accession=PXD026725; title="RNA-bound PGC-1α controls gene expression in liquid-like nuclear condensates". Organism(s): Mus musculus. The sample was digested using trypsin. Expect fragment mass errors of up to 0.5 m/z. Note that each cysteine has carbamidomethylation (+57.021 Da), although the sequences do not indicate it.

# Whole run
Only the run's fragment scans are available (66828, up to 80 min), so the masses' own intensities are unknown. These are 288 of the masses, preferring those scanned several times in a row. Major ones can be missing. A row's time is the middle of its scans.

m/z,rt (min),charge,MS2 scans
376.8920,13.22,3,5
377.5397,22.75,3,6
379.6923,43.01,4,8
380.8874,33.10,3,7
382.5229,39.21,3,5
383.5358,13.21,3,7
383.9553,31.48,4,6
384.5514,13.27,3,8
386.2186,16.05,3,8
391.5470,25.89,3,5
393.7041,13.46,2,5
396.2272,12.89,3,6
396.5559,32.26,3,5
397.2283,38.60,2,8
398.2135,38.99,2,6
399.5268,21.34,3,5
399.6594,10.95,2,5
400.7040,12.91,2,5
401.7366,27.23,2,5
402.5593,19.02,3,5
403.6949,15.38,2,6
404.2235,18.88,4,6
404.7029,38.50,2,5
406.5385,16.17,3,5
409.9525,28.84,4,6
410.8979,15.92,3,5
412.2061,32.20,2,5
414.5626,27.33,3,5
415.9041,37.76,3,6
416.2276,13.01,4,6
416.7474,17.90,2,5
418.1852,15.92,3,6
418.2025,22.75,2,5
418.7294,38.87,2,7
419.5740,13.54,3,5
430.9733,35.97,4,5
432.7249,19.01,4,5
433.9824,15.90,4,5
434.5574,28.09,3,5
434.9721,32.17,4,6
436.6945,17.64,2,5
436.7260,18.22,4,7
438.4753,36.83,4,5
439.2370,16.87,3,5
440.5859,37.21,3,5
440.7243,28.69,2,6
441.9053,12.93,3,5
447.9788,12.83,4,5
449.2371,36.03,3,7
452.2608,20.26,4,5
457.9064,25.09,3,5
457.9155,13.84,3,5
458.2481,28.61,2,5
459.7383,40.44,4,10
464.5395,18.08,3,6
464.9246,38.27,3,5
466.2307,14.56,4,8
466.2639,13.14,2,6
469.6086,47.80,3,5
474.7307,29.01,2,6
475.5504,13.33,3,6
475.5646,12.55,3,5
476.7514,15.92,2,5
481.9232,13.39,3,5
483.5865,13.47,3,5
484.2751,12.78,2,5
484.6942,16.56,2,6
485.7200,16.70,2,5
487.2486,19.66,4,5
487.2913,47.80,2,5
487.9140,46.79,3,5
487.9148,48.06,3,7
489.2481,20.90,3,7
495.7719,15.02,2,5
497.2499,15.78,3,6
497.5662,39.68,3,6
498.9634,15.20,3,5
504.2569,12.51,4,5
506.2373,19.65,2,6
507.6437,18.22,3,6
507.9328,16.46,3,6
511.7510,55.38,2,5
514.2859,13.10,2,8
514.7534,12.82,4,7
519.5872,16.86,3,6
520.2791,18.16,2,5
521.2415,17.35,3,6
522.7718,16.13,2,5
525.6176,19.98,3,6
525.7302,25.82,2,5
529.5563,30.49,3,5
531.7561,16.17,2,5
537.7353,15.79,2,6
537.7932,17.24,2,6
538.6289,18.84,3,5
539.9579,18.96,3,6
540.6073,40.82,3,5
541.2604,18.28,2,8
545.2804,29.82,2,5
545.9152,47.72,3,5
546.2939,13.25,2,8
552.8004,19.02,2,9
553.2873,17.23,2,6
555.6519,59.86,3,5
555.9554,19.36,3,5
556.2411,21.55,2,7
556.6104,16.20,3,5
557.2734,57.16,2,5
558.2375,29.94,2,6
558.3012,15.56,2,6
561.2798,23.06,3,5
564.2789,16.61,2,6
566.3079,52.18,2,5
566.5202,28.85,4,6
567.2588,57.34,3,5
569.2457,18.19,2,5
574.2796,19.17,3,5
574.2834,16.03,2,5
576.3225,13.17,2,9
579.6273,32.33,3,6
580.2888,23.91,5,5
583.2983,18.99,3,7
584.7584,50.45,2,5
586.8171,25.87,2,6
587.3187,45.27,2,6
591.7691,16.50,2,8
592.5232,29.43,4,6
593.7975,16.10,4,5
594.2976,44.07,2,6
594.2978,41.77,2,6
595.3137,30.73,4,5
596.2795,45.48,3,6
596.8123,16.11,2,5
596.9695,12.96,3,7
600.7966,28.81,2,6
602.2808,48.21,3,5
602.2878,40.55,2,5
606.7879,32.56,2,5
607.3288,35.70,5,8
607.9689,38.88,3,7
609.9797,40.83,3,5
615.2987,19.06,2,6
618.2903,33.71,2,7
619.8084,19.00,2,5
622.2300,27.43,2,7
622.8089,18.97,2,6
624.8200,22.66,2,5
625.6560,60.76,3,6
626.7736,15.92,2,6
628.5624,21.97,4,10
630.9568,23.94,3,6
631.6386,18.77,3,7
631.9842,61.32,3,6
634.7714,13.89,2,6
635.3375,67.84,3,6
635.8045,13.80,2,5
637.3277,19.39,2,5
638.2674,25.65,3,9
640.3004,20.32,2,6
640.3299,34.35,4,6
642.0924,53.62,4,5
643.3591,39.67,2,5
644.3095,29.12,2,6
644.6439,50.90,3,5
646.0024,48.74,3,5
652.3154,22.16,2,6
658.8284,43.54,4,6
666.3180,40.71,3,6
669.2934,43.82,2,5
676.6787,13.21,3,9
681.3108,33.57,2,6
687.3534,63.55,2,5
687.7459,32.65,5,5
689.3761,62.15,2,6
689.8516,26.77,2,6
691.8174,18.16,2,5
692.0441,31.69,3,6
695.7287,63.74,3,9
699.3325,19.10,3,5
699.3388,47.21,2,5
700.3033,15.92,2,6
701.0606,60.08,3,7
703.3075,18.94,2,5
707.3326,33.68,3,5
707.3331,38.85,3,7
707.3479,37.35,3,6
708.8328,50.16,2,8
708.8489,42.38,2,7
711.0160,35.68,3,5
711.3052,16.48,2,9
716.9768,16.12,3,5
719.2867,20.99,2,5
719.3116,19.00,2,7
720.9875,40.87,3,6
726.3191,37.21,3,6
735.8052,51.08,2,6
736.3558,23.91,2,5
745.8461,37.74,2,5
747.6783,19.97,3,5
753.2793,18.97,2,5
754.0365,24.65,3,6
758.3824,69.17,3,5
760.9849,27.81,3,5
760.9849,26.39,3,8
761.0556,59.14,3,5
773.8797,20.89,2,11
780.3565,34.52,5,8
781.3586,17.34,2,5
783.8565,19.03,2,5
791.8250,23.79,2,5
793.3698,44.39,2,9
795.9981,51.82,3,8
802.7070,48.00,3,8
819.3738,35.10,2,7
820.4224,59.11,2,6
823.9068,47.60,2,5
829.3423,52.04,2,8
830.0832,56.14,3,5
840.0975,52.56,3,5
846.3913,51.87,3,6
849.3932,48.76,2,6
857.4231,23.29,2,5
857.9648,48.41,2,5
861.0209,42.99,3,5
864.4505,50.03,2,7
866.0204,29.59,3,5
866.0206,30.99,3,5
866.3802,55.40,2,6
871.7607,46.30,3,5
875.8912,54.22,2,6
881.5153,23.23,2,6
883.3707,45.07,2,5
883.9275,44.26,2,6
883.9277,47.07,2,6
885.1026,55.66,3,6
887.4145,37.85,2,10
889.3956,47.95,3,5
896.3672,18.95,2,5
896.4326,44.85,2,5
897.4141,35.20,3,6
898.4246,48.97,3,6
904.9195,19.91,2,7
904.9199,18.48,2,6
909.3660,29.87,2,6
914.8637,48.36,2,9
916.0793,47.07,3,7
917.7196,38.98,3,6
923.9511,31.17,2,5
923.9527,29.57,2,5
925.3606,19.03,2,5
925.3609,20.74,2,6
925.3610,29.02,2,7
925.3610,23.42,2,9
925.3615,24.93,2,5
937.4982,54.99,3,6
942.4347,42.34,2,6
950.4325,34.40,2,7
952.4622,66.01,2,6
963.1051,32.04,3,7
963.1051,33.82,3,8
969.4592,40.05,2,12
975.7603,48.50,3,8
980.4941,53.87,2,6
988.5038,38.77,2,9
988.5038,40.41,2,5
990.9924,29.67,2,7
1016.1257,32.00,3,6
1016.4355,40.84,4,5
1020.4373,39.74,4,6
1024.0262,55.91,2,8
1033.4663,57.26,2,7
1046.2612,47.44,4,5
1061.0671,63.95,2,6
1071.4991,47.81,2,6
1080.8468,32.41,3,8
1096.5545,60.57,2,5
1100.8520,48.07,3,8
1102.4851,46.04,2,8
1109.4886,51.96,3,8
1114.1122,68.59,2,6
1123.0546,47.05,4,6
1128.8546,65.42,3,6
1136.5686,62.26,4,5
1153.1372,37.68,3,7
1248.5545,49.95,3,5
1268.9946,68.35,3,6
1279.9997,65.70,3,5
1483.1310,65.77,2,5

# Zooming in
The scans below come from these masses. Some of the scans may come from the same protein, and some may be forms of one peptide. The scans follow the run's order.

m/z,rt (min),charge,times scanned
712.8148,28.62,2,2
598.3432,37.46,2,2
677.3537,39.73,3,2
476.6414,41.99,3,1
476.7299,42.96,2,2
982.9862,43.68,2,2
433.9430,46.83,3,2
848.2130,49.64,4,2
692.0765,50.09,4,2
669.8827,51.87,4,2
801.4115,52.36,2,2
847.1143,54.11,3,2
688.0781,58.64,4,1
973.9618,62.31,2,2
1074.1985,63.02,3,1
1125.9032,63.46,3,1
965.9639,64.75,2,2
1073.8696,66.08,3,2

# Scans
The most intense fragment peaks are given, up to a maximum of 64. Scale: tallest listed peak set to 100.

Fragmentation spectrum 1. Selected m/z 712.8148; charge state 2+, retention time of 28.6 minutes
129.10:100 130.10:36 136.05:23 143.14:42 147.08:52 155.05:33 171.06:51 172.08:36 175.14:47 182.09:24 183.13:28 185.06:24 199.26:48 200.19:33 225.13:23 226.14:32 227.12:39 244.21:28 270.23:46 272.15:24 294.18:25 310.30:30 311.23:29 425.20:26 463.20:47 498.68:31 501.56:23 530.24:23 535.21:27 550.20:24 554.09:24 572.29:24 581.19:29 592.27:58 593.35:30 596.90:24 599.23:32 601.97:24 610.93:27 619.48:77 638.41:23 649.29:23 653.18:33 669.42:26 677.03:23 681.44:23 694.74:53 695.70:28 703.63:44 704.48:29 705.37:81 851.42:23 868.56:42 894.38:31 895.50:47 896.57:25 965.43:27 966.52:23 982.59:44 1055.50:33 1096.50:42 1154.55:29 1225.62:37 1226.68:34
Ion assignments: 175.14 y1 +R, 463.20 y3 +CQ, 592.27 y4 +E, 705.37 y5 +L, 868.56 y6 +Y, 982.59 y7 +N, 1096.50 y8 +N, 1225.62 y9 +E, 851.42 y6-NH3, 965.43 y7-NH3, 182.09 b2-H2O, 183.13 b2-NH3, 425.20 b4-H2O, 703.63 precursor-H2O(2+), 136.05 immonium Y, 593.35 y4 isotope, 1226.68 y9 isotope
Leading candidate: QAENNYLECQR
Chance of being right: 99%
Source protein: SH3 domain-containing protein 19 (Sh3d19, Q91X43)

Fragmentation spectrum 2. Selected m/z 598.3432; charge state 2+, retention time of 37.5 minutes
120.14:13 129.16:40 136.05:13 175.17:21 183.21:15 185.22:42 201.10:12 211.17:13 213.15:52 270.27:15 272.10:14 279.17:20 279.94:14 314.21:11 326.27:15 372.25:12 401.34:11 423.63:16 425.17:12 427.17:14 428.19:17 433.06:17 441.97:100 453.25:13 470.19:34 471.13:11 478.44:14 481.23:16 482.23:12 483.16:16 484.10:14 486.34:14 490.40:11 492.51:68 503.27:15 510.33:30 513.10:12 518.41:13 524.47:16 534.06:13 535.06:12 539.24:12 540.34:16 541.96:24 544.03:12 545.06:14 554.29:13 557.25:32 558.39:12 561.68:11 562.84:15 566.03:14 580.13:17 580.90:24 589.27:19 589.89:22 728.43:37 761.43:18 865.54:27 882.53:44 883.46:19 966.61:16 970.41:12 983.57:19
Ion assignments: 175.17 y1 +R, 272.10 y2 +P, 428.19 y3 +R, 557.25 y4 +E, 882.53 y7 +PLD, 441.97 y7(2+), 983.57 y8 +T, 492.51 y8(2+), 541.96 y9(2+) +V, 213.15 b2 +IV, 314.21 b3 +T, 524.47 b5 +PL, 540.34 y4-NH3, 185.22 a2, 589.27 precursor-H2O(2+), 558.39 y4 isotope, 883.46 y7 isotope
Leading candidate: IVTPLDERPR
Chance of being right: 99%
Source protein: SH3 domain-containing protein 19 (Sh3d19, Q91X43)

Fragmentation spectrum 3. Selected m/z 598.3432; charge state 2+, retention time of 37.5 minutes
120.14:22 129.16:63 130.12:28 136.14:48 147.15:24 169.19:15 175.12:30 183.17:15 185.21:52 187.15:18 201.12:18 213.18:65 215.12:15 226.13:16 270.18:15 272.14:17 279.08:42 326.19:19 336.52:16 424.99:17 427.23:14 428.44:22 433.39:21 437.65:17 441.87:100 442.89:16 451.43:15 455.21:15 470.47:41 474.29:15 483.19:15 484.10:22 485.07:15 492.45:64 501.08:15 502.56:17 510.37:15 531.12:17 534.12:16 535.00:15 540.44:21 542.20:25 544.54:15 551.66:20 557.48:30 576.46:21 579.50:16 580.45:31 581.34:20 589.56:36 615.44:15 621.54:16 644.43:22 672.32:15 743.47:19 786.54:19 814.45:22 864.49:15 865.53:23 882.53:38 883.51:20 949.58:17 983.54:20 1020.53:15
The same precursor as scan 2 and at about the same time. The peaks in common include that scan's y1, y2, y3, y4, y7, y7(2+), y8 and y8(2+).
Ion assignments: 175.12 y1 +R, 272.14 y2 +P, 428.44 y3 +R, 557.48 y4 +E, 672.32 y5 +D, 882.53 y7 +PL, 441.87 y7(2+), 983.54 y8 +T, 492.45 y8(2+), 213.18 b2 +IV, 864.49 y7-H2O, 865.53 y7-NH3, 185.21 a2, 589.56 precursor-H2O(2+), 883.51 y7 isotope
Leading candidate: IVTPLDERPR
Chance of being right: 99%
Source protein: SH3 domain-containing protein 19 (Sh3d19, Q91X43)

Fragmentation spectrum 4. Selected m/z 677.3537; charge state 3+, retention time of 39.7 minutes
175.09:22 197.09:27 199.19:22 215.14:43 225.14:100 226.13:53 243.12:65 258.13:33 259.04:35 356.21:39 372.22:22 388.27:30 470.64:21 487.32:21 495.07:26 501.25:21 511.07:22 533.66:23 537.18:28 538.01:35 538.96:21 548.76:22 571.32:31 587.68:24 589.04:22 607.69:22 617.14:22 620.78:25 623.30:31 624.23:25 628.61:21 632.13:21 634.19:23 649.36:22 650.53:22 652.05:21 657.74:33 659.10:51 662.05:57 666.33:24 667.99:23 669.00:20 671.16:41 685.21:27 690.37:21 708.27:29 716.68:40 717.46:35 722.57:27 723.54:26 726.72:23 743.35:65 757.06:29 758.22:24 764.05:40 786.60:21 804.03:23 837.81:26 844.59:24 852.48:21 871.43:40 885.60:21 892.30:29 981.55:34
Ion assignments: 388.27 y3 +LQK, 743.35 y6 +PEE, 372.22 y6(2+), 844.59 y7 +T, 716.68 y12(2+), 837.81 y14(2+) +NK, 243.12 b2 +(ac)-SL, 356.21 b3 +L, 225.14 b2-H2O, 215.14 a2
Leading candidate: (ac)-SLLNKPKSEM(ox)TPEELQK
Chance of being right: 99%
Source protein: Small nuclear ribonucleoprotein Sm D2 (Snrpd2, P62317)

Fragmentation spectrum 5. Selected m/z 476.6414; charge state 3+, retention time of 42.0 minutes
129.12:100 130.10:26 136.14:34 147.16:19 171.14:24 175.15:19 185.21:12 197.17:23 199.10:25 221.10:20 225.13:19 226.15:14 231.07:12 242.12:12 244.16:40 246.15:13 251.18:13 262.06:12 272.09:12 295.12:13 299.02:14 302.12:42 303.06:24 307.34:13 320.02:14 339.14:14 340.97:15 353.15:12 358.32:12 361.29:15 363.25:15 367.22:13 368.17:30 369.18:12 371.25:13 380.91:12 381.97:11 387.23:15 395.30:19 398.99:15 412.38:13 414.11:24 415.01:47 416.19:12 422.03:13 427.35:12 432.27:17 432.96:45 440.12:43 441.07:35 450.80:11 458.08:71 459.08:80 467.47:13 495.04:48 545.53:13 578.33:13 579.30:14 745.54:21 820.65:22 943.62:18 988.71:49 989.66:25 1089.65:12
Ion assignments: 147.16 y1 +K, 244.16 y2 +P, 820.65 y7, 988.71 y9 +PA, 495.04 y9(2+), 1089.65 y10 +T, 545.53 y10(2+), 440.12 b4, 353.15 b7(2+) +PAP, 129.12 y1-H2O, 225.13 b2-NH3, 242.12 b2 or y6(3+), 339.14 b3 or y3-H2O, 989.66 y9 isotope
Leading candidate: KIPTPAPRPLLPK
Chance of being right: 99%
Source protein: SH3 domain-containing protein 19 (Sh3d19, Q91X43)

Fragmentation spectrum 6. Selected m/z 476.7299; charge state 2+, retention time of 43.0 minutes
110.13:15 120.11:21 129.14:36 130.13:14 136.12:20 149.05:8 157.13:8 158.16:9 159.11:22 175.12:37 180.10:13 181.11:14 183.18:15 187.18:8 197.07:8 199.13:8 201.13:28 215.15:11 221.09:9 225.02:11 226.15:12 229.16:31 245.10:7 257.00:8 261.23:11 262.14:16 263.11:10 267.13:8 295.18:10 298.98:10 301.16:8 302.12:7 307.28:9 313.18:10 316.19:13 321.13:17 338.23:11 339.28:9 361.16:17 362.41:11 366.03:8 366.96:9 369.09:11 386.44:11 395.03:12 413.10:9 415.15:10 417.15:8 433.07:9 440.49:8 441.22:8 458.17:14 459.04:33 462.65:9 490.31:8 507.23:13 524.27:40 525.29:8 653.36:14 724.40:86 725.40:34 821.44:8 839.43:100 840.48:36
Ion assignments: 175.12 y1 +R, 338.23 y2 +Y, 524.27 y3 +W, 653.36 y4 +E, 724.40 y5 +A, 839.43 y6 +D, 229.16 b2 +ID, 157.13 y1-H2O, 158.16 y1-NH3, 507.23 y3-NH3, 821.44 y6-H2O, 201.13 a2, 136.12 immonium Y, 159.11 immonium W, 525.29 y3 isotope, 725.40 y5 isotope, 840.48 y6 isotope
Leading candidate: IDAEWYR
Chance of being right: 99%
Source protein: SH3 domain-containing protein 19 (Sh3d19, Q91X43)

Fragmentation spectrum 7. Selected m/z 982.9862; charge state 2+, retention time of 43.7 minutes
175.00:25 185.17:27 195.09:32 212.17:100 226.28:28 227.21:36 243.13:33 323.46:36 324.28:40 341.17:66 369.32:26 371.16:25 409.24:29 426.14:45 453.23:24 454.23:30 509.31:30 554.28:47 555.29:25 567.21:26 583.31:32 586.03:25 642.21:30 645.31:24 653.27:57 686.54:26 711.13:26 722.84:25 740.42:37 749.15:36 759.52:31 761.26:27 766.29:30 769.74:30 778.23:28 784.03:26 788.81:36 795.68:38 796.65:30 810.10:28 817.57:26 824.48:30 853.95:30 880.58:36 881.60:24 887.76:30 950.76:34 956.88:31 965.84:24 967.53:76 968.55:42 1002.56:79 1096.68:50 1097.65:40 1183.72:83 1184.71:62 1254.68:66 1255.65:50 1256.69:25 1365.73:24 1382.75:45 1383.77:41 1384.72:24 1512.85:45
Ion assignments: 369.32 y3 +PPR, 426.14 y4 +G, 554.28 y5 +Q, 653.27 y6 +V, 880.58 y9 +GGL, 967.53 y10 +S, 1096.68 y11 +E, 1183.72 y12 +S, 1254.68 y13 +A, 1382.75 y14 +Q, 212.17 b2 +NP, 341.17 b3 +E, 454.23 b4 +L, 583.31 b5 +E, 409.24 y4-NH3, 1365.73 y14-NH3, 195.09 b2-NH3, 881.60 y9 isotope, 968.55 y10 isotope, 1097.65 y11 isotope, 1184.71 y12 isotope, 1255.65 y13 isotope, 1383.77 y14 isotope
Leading candidate: NPELEQASESGGLVQGPPR
Chance of being right: 99%
Source protein: SH3 domain-containing protein 19 (Sh3d19, Q91X43)

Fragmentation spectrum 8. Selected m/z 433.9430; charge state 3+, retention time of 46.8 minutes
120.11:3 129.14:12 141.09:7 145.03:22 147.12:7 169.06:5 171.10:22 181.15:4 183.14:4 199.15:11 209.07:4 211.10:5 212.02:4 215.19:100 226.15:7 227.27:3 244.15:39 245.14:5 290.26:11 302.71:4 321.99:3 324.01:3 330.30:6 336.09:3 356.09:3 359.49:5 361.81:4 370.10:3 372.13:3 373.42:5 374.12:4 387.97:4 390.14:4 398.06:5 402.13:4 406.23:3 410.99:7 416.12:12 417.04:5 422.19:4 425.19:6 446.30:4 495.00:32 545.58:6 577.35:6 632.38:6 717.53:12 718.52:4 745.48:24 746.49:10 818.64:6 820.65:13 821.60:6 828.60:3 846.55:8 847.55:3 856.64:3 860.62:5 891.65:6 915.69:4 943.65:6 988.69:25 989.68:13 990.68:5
Compared with scan 5, the neutral mass is about 128.10 Da lighter. Shared peaks include that scan's y1, y2, y7, y9 and y9(2+).
Ion assignments: 147.12 y1 +K, 244.15 y2 +P, 820.65 y7, 410.99 y7(2+), 891.65 y8 +A, 446.30 y8(2+), 988.69 y9 +P, 495.00 y9(2+), 211.10 b2 +IP, 416.12 b8(2+), 943.65 b9 +L, 129.14 y1-H2O, 226.15 y2-H2O, 183.14 a2, 821.60 y7 isotope, 989.68 y9 isotope
Leading candidate: IPTPAPRPLLPK
Chance of being right: 99%
Source protein: SH3 domain-containing protein 19 (Sh3d19, Q91X43)

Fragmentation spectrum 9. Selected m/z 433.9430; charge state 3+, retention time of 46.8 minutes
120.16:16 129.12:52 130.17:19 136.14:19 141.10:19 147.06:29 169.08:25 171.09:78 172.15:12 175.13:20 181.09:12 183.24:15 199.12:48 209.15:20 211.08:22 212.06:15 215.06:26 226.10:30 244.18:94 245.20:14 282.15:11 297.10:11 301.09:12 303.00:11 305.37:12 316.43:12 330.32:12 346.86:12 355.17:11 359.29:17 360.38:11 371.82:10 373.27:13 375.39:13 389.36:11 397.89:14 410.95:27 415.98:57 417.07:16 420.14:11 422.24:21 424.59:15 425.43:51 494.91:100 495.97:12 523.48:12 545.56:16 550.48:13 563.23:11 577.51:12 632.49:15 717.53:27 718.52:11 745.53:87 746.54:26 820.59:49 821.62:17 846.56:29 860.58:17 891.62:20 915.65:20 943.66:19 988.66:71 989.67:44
Same precursor as scan 8 and at about the same time. Recurring here: scan 8's b9, y1, y2, y7, y7(2+), y8, y9 and y9(2+).
Ion assignments: 147.06 y1 +K, 244.18 y2 +P, 820.59 y7, 410.95 y7(2+), 891.62 y8 +A, 988.66 y9 +P, 494.91 y9(2+), 545.56 y10(2+) +T, 211.08 b2 +IP, 415.98 b8(2+), 943.66 b9 +L, 577.51 b11(2+) +LP, 129.12 y1-H2O, 226.10 y2-H2O, 183.24 a2, 821.62 y7 isotope, 989.67 y9 isotope
Leading candidate: IPTPAPRPLLPK
Chance of being right: 99%
Source protein: SH3 domain-containing protein 19 (Sh3d19, Q91X43)

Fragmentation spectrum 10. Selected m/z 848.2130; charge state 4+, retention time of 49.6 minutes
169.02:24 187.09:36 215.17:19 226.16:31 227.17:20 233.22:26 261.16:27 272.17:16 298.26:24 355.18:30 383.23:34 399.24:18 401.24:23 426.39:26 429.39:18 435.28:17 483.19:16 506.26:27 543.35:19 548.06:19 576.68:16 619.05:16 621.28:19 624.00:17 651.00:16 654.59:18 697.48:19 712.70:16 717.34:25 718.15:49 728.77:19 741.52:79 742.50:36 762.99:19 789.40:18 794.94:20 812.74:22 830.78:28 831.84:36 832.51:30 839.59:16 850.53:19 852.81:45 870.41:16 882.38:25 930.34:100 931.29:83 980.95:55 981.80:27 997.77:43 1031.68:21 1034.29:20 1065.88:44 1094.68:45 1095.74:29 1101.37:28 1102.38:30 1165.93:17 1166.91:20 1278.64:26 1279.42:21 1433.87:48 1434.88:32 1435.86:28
Ion assignments: 543.35 y5, 741.52 y7 +PT, 435.28 y8(2+) +K, 997.77 y9 +K, 1094.68 y10 +P, 548.06 y10(2+), 1433.87 y13 +PEL, 930.34 y17(2+), 980.95 y18(2+) +T, 1065.88 y20(2+) +GI, 1101.37 y21(2+) +A, 1165.93 y22(2+) +E, 1278.64 y24(2+) +PQ, 852.81 y24(3+), 187.09 b2 +EG, 401.24 b4 +LT, 169.02 b2-H2O, 383.23 b4-H2O, 272.17 a3 or y5(2+), 742.50 y7 isotope, 1095.74 y10 isotope, 1434.88 y13 isotope
Leading candidate: EGLTPYSSPQEAGITPVTKPELPKKPTPGLTR
Chance of being right: 99%
Source protein: SH3 domain-containing protein 19 (Sh3d19, Q91X43)

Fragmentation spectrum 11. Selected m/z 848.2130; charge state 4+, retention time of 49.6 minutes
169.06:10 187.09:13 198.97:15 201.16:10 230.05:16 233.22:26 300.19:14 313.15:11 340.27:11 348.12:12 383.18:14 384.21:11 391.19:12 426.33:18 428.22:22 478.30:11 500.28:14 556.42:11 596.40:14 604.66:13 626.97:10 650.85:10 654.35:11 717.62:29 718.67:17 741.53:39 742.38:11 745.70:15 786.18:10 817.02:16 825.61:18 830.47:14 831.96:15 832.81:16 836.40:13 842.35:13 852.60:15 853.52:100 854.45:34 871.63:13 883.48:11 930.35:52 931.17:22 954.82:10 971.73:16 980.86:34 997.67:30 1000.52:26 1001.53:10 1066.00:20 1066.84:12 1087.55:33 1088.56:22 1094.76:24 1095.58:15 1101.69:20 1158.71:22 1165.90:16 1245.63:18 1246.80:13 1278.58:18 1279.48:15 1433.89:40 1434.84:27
Same precursor as scan 10 and at about the same time. Shared peaks include scan 10's y9, y10, y13, y17(2+), y18(2+), y20(2+), y22(2+) and y24(2+).
Ion assignments: 741.53 y7, 997.67 y9 +KK, 1094.76 y10 +P, 604.66 y11(2+) +L, 1433.89 y13 +PE, 717.62 y13(2+), 930.35 y17(2+), 980.86 y18(2+) +T, 654.35 y18(3+), 1066.00 y20(2+) +GI, 1165.90 y22(2+) +EA, 1278.58 y24(2+) +PQ, 187.09 b2 +EG, 300.19 b3 +L, 169.06 b2-H2O, 383.18 b4-H2O, 852.60 y8-NH3 or y24(3+), 742.38 y7 isotope, 1095.58 y10 isotope, 1434.84 y13 isotope
Leading candidate: EGLTPYSSPQEAGITPVTKPELPKKPTPGLTR
Chance of being right: 90%
Source protein: SH3 domain-containing protein 19 (Sh3d19, Q91X43)

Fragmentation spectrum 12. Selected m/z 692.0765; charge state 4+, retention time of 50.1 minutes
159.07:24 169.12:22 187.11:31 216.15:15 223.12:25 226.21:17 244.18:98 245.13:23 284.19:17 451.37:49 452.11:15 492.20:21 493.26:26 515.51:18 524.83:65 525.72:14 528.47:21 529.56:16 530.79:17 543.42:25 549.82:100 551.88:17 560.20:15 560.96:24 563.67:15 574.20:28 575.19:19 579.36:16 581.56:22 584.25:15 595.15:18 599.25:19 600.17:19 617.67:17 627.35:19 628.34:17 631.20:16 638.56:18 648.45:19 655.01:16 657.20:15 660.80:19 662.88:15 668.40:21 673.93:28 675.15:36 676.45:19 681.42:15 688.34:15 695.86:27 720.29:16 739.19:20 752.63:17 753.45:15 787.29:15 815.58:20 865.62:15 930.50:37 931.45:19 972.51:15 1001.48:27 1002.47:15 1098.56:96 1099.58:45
Ion assignments: 244.18 y2 +PK, 627.35 b5, 787.29 b6 +C, 451.37 b7(2+) +N, 524.83 b8(2+) +M(ox), 574.20 b9(2+) +V, 752.63 b12(2+) +LEN, 930.50 b15(2+) +VKE, 226.21 y2-H2O, 159.07 immonium W
Leading candidate: AFDRHCNM(ox)VLENVKEM(ox)WTEVPK
Chance of being right: 98%
Source protein: Small nuclear ribonucleoprotein Sm D2 (Snrpd2, P62317)

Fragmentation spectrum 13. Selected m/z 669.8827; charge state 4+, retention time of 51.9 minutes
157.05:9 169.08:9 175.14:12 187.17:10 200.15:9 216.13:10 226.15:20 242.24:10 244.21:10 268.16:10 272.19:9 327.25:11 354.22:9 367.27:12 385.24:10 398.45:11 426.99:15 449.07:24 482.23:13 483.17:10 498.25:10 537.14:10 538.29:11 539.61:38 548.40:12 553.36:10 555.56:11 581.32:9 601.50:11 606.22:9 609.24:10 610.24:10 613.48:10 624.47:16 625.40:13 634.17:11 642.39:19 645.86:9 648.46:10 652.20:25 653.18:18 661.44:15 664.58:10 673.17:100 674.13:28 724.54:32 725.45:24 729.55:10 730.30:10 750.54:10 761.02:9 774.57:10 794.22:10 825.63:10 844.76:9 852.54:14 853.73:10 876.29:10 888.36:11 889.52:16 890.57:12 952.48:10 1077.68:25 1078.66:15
Ion assignments: 175.14 y1 +R, 272.19 y2 +P, 385.24 y3 +I, 498.25 y4 +I, 724.54 y6 +PE, 852.54 y7 +K, 426.99 y7(2+), 1077.68 y9 +PK, 539.61 y9(2+), 673.17 y12(2+) +PGL, 729.55 y13(2+) +I, 794.22 y14(2+) +E, 844.76 y15(2+) +T, 242.24 b2 +IK, 774.57 b7, 367.27 y3-H2O, 157.05 y1-H2O or b3(2+), 853.73 y7 isotope, 1078.66 y9 isotope
Leading candidate: IKAFEGQTNTEIPGLPKKPEIIPR
Chance of being right: 99%
Source protein: SH3 domain-containing protein 19 (Sh3d19, Q91X43)

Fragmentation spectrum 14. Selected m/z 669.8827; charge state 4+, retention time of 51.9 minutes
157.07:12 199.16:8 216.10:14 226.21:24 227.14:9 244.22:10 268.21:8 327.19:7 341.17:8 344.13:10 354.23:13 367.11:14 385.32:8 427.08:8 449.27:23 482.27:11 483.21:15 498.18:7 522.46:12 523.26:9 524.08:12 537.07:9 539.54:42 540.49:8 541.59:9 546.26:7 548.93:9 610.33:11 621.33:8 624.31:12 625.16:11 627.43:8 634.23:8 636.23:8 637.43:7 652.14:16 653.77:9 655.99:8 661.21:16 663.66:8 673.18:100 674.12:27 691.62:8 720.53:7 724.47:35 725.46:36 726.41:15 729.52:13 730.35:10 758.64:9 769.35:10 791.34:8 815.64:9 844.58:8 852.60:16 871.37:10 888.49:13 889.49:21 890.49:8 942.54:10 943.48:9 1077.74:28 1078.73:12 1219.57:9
The same precursor as scan 13 and at about the same time. The peaks in common include scan 13's y6, y7, y7(2+), y9, y9(2+), y12(2+), y13(2+) and y15(2+).
Ion assignments: 385.32 y3 +IPR, 498.18 y4 +I, 627.43 y5 +E, 724.47 y6 +P, 852.60 y7 +K, 427.08 y7(2+), 1077.74 y9 +PK, 539.54 y9(2+), 673.18 y12(2+) +PGL, 449.27 y12(3+), 729.52 y13(2+) +I, 844.58 y15(2+) +TE, 1219.57 b11, 720.53 y13-H2O(2+), 157.07 y1-H2O or b3(2+), 610.33 b11(2+) or y5-NH3, 1078.73 y9 isotope
Leading candidate: IKAFEGQTNTEIPGLPKKPEIIPR
Chance of being right: 99%
Source protein: SH3 domain-containing protein 19 (Sh3d19, Q91X43)

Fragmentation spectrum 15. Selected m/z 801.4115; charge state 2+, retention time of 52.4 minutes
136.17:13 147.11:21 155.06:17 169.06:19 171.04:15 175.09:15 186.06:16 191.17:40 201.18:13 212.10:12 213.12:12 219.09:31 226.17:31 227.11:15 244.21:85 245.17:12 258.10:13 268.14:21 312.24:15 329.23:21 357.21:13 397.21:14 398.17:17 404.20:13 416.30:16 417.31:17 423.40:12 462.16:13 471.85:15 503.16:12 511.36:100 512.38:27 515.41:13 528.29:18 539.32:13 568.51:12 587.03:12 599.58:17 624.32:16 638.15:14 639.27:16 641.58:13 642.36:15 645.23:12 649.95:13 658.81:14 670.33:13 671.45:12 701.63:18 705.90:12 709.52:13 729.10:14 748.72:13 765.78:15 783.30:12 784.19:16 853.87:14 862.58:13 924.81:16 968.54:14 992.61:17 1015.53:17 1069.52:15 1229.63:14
Ion assignments: 147.11 y1 +K, 244.21 y2 +P, 357.21 y3 +L, 511.36 y5 +PG, 624.32 y6 +I, 968.54 y9 +NTE, 1069.52 y10 +T, 219.09 b2 +AF, 226.17 y2-H2O, 397.21 y4-NH3, 201.18 b2-H2O, 191.17 a2, 512.38 y5 isotope
Leading candidate: AFEGQTNTEIPGLPK
Chance of being right: 99%
Source protein: SH3 domain-containing protein 19 (Sh3d19, Q91X43)

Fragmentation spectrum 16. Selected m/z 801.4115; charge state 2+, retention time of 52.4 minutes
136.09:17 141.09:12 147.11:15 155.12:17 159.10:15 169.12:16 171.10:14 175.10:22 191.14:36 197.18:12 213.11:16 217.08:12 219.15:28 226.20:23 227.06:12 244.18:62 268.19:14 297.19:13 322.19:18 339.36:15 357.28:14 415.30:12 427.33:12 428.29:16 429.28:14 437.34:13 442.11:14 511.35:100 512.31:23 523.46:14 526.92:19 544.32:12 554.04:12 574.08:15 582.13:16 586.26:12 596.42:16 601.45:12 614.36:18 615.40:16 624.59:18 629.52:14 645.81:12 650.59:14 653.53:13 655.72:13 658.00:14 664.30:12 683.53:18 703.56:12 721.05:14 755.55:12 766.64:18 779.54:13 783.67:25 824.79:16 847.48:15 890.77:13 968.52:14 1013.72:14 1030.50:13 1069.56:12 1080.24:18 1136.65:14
The same precursor as scan 15 and at about the same time. Shared peaks include scan 15's b2, y1, y2, y3, y5, y9 and y10.
Ion assignments: 147.11 y1 +K, 244.18 y2 +P, 357.28 y3 +L, 511.35 y5 +PG, 968.52 y9, 1069.56 y10 +T, 219.15 b2 +AF, 226.20 y2-H2O, 339.36 y3-H2O, 191.14 a2, 512.31 y5 isotope
Leading candidate: AFEGQTNTEIPGLPK
Chance of being right: 99%
Source protein: SH3 domain-containing protein 19 (Sh3d19, Q91X43)

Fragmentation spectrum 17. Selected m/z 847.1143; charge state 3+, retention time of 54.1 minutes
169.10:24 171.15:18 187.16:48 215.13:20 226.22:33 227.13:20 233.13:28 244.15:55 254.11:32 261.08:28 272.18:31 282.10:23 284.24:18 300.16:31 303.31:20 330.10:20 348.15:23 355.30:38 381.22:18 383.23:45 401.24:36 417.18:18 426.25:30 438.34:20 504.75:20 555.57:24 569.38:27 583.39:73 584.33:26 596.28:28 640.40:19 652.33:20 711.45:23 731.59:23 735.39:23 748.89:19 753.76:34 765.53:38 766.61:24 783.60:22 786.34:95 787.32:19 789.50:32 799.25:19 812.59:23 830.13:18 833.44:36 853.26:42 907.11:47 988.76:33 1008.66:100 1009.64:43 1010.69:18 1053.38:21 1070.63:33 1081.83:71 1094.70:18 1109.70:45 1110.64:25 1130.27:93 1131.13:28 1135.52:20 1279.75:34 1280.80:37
Against scan 10, the neutral mass is about 850.50 Da lighter. Shared peaks include that scan's b2 and b4. Shifted by that mass, divided by the ion's charge: scan 10's y10 to 244.15 (y2 here), y13 to 583.39 (y5 here), y17(2+) to 504.75 (y9(2+) here), y18(2+) to 555.57 (y10(2+) here), y20(2+) to 640.40 (y12(2+) here).
Ion assignments: 244.15 y2 +PK, 583.39 y5 +PEL, 711.45 y6 +K, 812.59 y7 +T, 1008.66 y9 +PV, 504.75 y9(2+), 1109.70 y10 +T, 555.57 y10(2+), 1279.75 y12 +GI, 640.40 y12(2+), 853.26 y16(2+), 569.38 y16(3+), 187.16 b2 +EG, 300.16 b3 +L, 401.24 b4 +T, 226.22 y2-H2O, 731.59 y14-H2O(2+), 169.10 b2-H2O, 282.10 b3-H2O, 383.23 b4-H2O, 272.18 a3, 584.33 y5 isotope, 1009.64 y9 isotope, 1110.64 y10 isotope
Leading candidate: EGLTPYSSPQEAGITPVTKPELPK
Chance of being right: 90%
Source protein: SH3 domain-containing protein 19 (Sh3d19, Q91X43)

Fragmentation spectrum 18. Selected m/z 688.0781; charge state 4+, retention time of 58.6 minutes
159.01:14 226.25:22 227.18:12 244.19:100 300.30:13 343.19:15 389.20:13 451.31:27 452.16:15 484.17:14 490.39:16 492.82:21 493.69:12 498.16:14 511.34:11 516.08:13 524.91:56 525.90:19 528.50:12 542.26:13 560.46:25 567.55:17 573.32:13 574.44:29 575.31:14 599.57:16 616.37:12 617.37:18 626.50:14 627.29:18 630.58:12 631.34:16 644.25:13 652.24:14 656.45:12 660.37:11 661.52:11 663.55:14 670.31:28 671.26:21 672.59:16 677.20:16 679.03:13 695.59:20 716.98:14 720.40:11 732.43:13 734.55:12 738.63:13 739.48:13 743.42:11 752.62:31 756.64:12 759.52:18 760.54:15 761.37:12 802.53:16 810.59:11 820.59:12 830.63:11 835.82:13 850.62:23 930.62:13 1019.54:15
Compared with scan 12, this peptide measures about 15.99 Da lighter. Recurring here: that scan's b5, b7(2+), b8(2+), b12(2+), b15(2+) and y2.
Ion assignments: 244.19 y2 +PK, 343.19 y3 +V, 573.32 y5 +TE, 759.52 y6 +W, 1019.54 y8 +EM, 490.39 b4, 627.29 b5 +H, 451.31 b7(2+) +CN, 524.91 b8(2+) +M(ox), 695.59 b11(2+) +VLE, 752.62 b12(2+) +N, 930.62 b15(2+) +VKE, 574.44 b9(2+) or y9(2+), 159.01 immonium W
Leading candidate: AFDRHCNM(ox)VLENVKEMWTEVPK
Chance of being right: 99%
Source protein: Small nuclear ribonucleoprotein Sm D2 (Snrpd2, P62317)

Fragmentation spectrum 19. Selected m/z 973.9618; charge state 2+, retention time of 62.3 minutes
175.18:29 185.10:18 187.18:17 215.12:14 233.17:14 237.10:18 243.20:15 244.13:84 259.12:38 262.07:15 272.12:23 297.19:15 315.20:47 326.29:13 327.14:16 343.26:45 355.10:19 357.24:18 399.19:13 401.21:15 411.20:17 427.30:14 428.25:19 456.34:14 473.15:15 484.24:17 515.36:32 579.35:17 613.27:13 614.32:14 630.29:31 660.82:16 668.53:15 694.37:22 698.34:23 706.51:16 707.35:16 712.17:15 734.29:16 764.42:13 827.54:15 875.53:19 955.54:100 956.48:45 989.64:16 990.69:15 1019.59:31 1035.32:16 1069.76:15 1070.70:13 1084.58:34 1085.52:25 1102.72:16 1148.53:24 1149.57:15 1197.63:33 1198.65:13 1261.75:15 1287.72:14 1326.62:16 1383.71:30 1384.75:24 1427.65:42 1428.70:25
Ion assignments: 175.18 y1 +R, 579.35 y4 +AWM(ox), 694.37 y5 +D, 1019.59 y8 +PID, 1148.53 y9 +E, 1261.75 y10 +L, 244.13 b3 +AGD, 343.26 b4 +V, 456.34 b5 +I, 315.20 a4, 428.25 a5, 1149.57 y9 isotope
Leading candidate: AGDVITELEPIDDAWM(ox)R
Chance of being right: 99%
Source protein: SH3 domain-containing protein 19 (Sh3d19, Q91X43)

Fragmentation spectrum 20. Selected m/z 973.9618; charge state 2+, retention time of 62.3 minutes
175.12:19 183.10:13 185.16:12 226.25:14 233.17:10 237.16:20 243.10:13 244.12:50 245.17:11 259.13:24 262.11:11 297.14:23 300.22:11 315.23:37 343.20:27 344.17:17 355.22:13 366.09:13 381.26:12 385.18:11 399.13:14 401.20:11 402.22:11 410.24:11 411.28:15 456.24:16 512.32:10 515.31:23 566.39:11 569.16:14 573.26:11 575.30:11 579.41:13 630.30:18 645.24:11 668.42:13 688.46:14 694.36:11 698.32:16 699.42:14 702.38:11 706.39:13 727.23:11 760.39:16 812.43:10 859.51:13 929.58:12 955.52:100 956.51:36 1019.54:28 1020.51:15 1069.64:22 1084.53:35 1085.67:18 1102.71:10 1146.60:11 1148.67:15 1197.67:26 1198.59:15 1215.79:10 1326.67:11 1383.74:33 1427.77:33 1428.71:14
The same precursor as scan 19 and at about the same time. The peaks in common include that scan's b3, b4, b5, y1, y4, y5, y8 and y9.
Ion assignments: 175.12 y1 +R, 579.41 y4 +AWM(ox), 694.36 y5 +D, 1019.54 y8 +PID, 1148.67 y9 +E, 244.12 b3 +AGD, 343.20 b4 +V, 456.24 b5 +I, 668.42 b7-H2O, 315.23 a4, 1020.51 y8 isotope
Leading candidate: AGDVITELEPIDDAWM(ox)R
Chance of being right: 99%
Source protein: SH3 domain-containing protein 19 (Sh3d19, Q91X43)

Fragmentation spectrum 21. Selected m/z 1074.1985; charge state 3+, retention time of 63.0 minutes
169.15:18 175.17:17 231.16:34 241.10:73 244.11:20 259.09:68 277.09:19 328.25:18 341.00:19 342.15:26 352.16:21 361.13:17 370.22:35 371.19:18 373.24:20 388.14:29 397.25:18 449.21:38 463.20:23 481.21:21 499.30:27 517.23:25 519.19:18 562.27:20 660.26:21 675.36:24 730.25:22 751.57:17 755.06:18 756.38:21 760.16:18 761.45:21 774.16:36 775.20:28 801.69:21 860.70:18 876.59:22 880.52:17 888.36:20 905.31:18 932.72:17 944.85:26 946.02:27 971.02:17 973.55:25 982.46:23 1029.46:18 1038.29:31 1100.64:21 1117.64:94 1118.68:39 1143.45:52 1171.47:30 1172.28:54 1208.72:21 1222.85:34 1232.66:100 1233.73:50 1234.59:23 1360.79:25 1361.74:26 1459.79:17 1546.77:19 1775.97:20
Ion assignments: 175.17 y1 +R, 449.21 y3 +NC, 562.27 y4 +I, 675.36 y5 +L, 1117.64 y9, 1232.66 y10 +N(deam), 1360.79 y11 +K, 1459.79 y12 +V, 1775.97 y15 +TQS, 888.36 y15(2+), 1038.29 y18(2+) +SVL, 1143.45 y20(2+) +PL, 259.09 b2 +EE, 388.14 b3 +E, 517.23 b4 +E, 241.10 b2-H2O, 370.22 b3-H2O, 499.30 b4-H2O, 231.16 a2, 730.25 y19(3+) or y12(2+), 774.16 b14(2+) or y13(2+), 1100.64 y9-NH3 or b20-H2O(2+), 1546.77 b14 or y13, 1118.68 y9 isotope, 1233.73 y10 isotope, 1361.74 y11 isotope
Leading candidate: EEEEFNTGPLSVLTQSVKN(deam)NTQVLINCR
Chance of being right: 65%
Not ruled out: EEEEFNTGPLSVLTQSVKNN(deam)TQVLINCR, 30%; EEEEFNTGPLSVLTQSVKNNTQ(deam)VLINCR, 5%
The doubt is over which residue is modified.
Source protein: Small nuclear ribonucleoprotein Sm D2 (Snrpd2, P62317)

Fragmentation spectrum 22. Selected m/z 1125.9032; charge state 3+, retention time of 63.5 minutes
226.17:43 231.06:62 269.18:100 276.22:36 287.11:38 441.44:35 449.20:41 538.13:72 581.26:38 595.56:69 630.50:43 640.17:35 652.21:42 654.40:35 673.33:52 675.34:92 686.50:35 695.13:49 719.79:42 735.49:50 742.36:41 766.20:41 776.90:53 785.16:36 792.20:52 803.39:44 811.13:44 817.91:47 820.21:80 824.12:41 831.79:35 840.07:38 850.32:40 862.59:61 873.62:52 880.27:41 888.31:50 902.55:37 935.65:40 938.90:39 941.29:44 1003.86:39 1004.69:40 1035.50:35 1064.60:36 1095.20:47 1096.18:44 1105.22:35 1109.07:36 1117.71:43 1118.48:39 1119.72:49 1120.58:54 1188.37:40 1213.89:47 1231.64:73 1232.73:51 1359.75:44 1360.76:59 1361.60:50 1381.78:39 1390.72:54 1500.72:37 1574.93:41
Ion assignments: 449.20 y3 +NCR, 675.34 y5 +LI, 902.55 y7 +QV, 1117.71 y9 +NT, 1231.64 y10 +N, 1359.75 y11 +K, 888.31 y15(2+), 673.33 b5, 820.21 b6 +F, 1035.50 b8 +NT, 595.56 b10(2+) +GP, 1232.73 y10 isotope
Leading candidate: REEEEFNTGPLSVLTQSVKNNTQVLINCR
Chance of being right: 99%
Source protein: Small nuclear ribonucleoprotein Sm D2 (Snrpd2, P62317)

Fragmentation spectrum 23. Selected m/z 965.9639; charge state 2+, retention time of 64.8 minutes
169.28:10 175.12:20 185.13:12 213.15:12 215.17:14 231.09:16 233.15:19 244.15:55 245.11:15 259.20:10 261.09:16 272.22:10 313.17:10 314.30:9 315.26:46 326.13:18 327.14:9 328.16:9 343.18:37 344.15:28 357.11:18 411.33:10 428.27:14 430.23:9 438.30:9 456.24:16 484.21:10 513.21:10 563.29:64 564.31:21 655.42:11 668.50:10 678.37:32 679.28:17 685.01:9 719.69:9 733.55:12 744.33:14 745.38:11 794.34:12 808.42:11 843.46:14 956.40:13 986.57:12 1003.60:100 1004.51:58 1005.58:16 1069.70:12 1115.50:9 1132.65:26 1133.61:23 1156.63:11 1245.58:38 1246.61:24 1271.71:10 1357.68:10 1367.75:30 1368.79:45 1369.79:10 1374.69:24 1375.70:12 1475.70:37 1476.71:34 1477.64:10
Compared with scan 19, this peptide measures about 16.00 Da lighter. Shared peaks include scan 19's b3, b4, b5 and y1. Shifted by that mass: that scan's y4 to 563.29, y5 to 678.37, y8 to 1003.60, y9 to 1132.65, y10 to 1245.58.
Ion assignments: 175.12 y1 +R, 563.29 y4 +AWM, 678.37 y5 +D, 1003.60 y8 +PID, 1132.65 y9 +E, 1245.58 y10 +L, 1374.69 y11 +E, 1475.70 y12 +T, 244.15 b3 +AGD, 343.18 b4 +V, 456.24 b5 +I, 1368.79 b13, 1115.50 y9-NH3, 1357.68 y11-NH3, 438.30 b5-H2O, 315.26 a4, 428.27 a5, 564.31 y4 isotope, 679.28 y5 isotope, 1004.51 y8 isotope, 1133.61 y9 isotope, 1246.61 y10 isotope, 1369.79 b13 isotope, 1375.70 y11 isotope, 1476.71 y12 isotope
Leading candidate: AGDVITELEPIDDAWMR
Chance of being right: 99%
Source protein: SH3 domain-containing protein 19 (Sh3d19, Q91X43)

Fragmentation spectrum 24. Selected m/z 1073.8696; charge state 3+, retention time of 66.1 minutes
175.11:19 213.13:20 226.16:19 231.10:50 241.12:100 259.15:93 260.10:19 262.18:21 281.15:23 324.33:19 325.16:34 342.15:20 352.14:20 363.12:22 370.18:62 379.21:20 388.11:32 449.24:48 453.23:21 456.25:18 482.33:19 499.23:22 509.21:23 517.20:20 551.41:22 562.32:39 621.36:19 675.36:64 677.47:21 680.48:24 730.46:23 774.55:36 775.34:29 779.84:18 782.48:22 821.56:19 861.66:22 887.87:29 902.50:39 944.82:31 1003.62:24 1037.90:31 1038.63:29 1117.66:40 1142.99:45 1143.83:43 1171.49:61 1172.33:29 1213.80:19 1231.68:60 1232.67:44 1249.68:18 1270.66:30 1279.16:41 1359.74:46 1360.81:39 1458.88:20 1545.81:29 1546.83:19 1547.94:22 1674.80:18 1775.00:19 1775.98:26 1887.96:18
Relative to scan 22, the neutral mass is about 156.10 Da lighter. The peaks in common include that scan's y3, y5, y7, y9, y10, y11 and y15(2+). Moved by the same mass: that scan's b5 to 517.20 (b4 here).
Ion assignments: 175.11 y1 +R, 449.24 y3 +NC, 562.32 y4 +I, 675.36 y5 +L, 774.55 y6 +V, 902.50 y7 +Q, 1003.62 y8 +T, 1117.66 y9 +N, 1231.68 y10 +N, 1359.74 y11 +K, 680.48 y11(2+), 1458.88 y12 +V, 1545.81 y13 +S, 1775.00 y15 +TQ, 887.87 y15(2+), 1887.96 y16 +L, 944.82 y16(2+), 1037.90 y18(2+) +SV, 1142.99 y20(2+) +PL, 1171.49 y21(2+) +G, 1279.16 y23(2+) +NT, 259.15 b2 +EE, 388.11 b3 +E, 517.20 b4 +E, 1674.80 b15, 241.12 b2-H2O, 370.18 b3-H2O, 499.23 b4-H2O, 231.10 a2, 1232.67 y10 isotope, 1360.81 y11 isotope
Leading candidate: EEEEFNTGPLSVLTQSVKNNTQVLINCR
Chance of being right: 99%
Source protein: Small nuclear ribonucleoprotein Sm D2 (Snrpd2, P62317)

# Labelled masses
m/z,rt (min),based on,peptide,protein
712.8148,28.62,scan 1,QAENNYLECQR,Sh3d19
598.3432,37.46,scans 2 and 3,IVTPLDERPR,Sh3d19
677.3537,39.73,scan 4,(ac)-SLLNKPKSEM(ox)TPEELQK,Snrpd2
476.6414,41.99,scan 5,KIPTPAPRPLLPK,Sh3d19
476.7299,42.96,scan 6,IDAEWYR,Sh3d19
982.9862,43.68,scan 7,NPELEQASESGGLVQGPPR,Sh3d19
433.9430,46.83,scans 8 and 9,IPTPAPRPLLPK,Sh3d19
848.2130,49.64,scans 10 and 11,EGLTPYSSPQEAGITPVTKPELPKKPTPGLTR,Sh3d19
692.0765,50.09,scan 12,AFDRHCNM(ox)VLENVKEM(ox)WTEVPK,Snrpd2
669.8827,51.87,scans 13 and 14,IKAFEGQTNTEIPGLPKKPEIIPR,Sh3d19
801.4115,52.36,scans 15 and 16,AFEGQTNTEIPGLPK,Sh3d19
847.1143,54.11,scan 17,EGLTPYSSPQEAGITPVTKPELPK,Sh3d19
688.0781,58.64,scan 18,AFDRHCNM(ox)VLENVKEMWTEVPK,Snrpd2
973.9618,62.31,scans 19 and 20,AGDVITELEPIDDAWM(ox)R,Sh3d19
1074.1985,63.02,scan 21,EEEEFNTGPLSVLTQSVKN(deam)NTQVLINCR (site uncertain),Snrpd2
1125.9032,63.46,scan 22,REEEEFNTGPLSVLTQSVKNNTQVLINCR,Snrpd2
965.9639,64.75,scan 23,AGDVITELEPIDDAWMR,Sh3d19
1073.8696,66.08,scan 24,EEEEFNTGPLSVLTQSVKNNTQVLINCR,Snrpd2

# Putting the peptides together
- Scans 1, 2, 3, 5, 6, 7, 8, 9, 10, 11, 13, 14, 15, 16, 17, 19, 20 and 23: 11 peptides of SH3 domain-containing protein 19 (Sh3d19, Q91X43). These scans cover residues 17-40, 82-113, 134-146, 303-321, 446-456, 470-479, 527-533 and 752-768 of its 789 residues.
- Scans 4, 12, 18, 21, 22 and 24: 4 peptides of Small nuclear ribonucleoprotein Sm D2 (Snrpd2, P62317). These scans cover residues 2-47 and 58-79 of its 118 residues.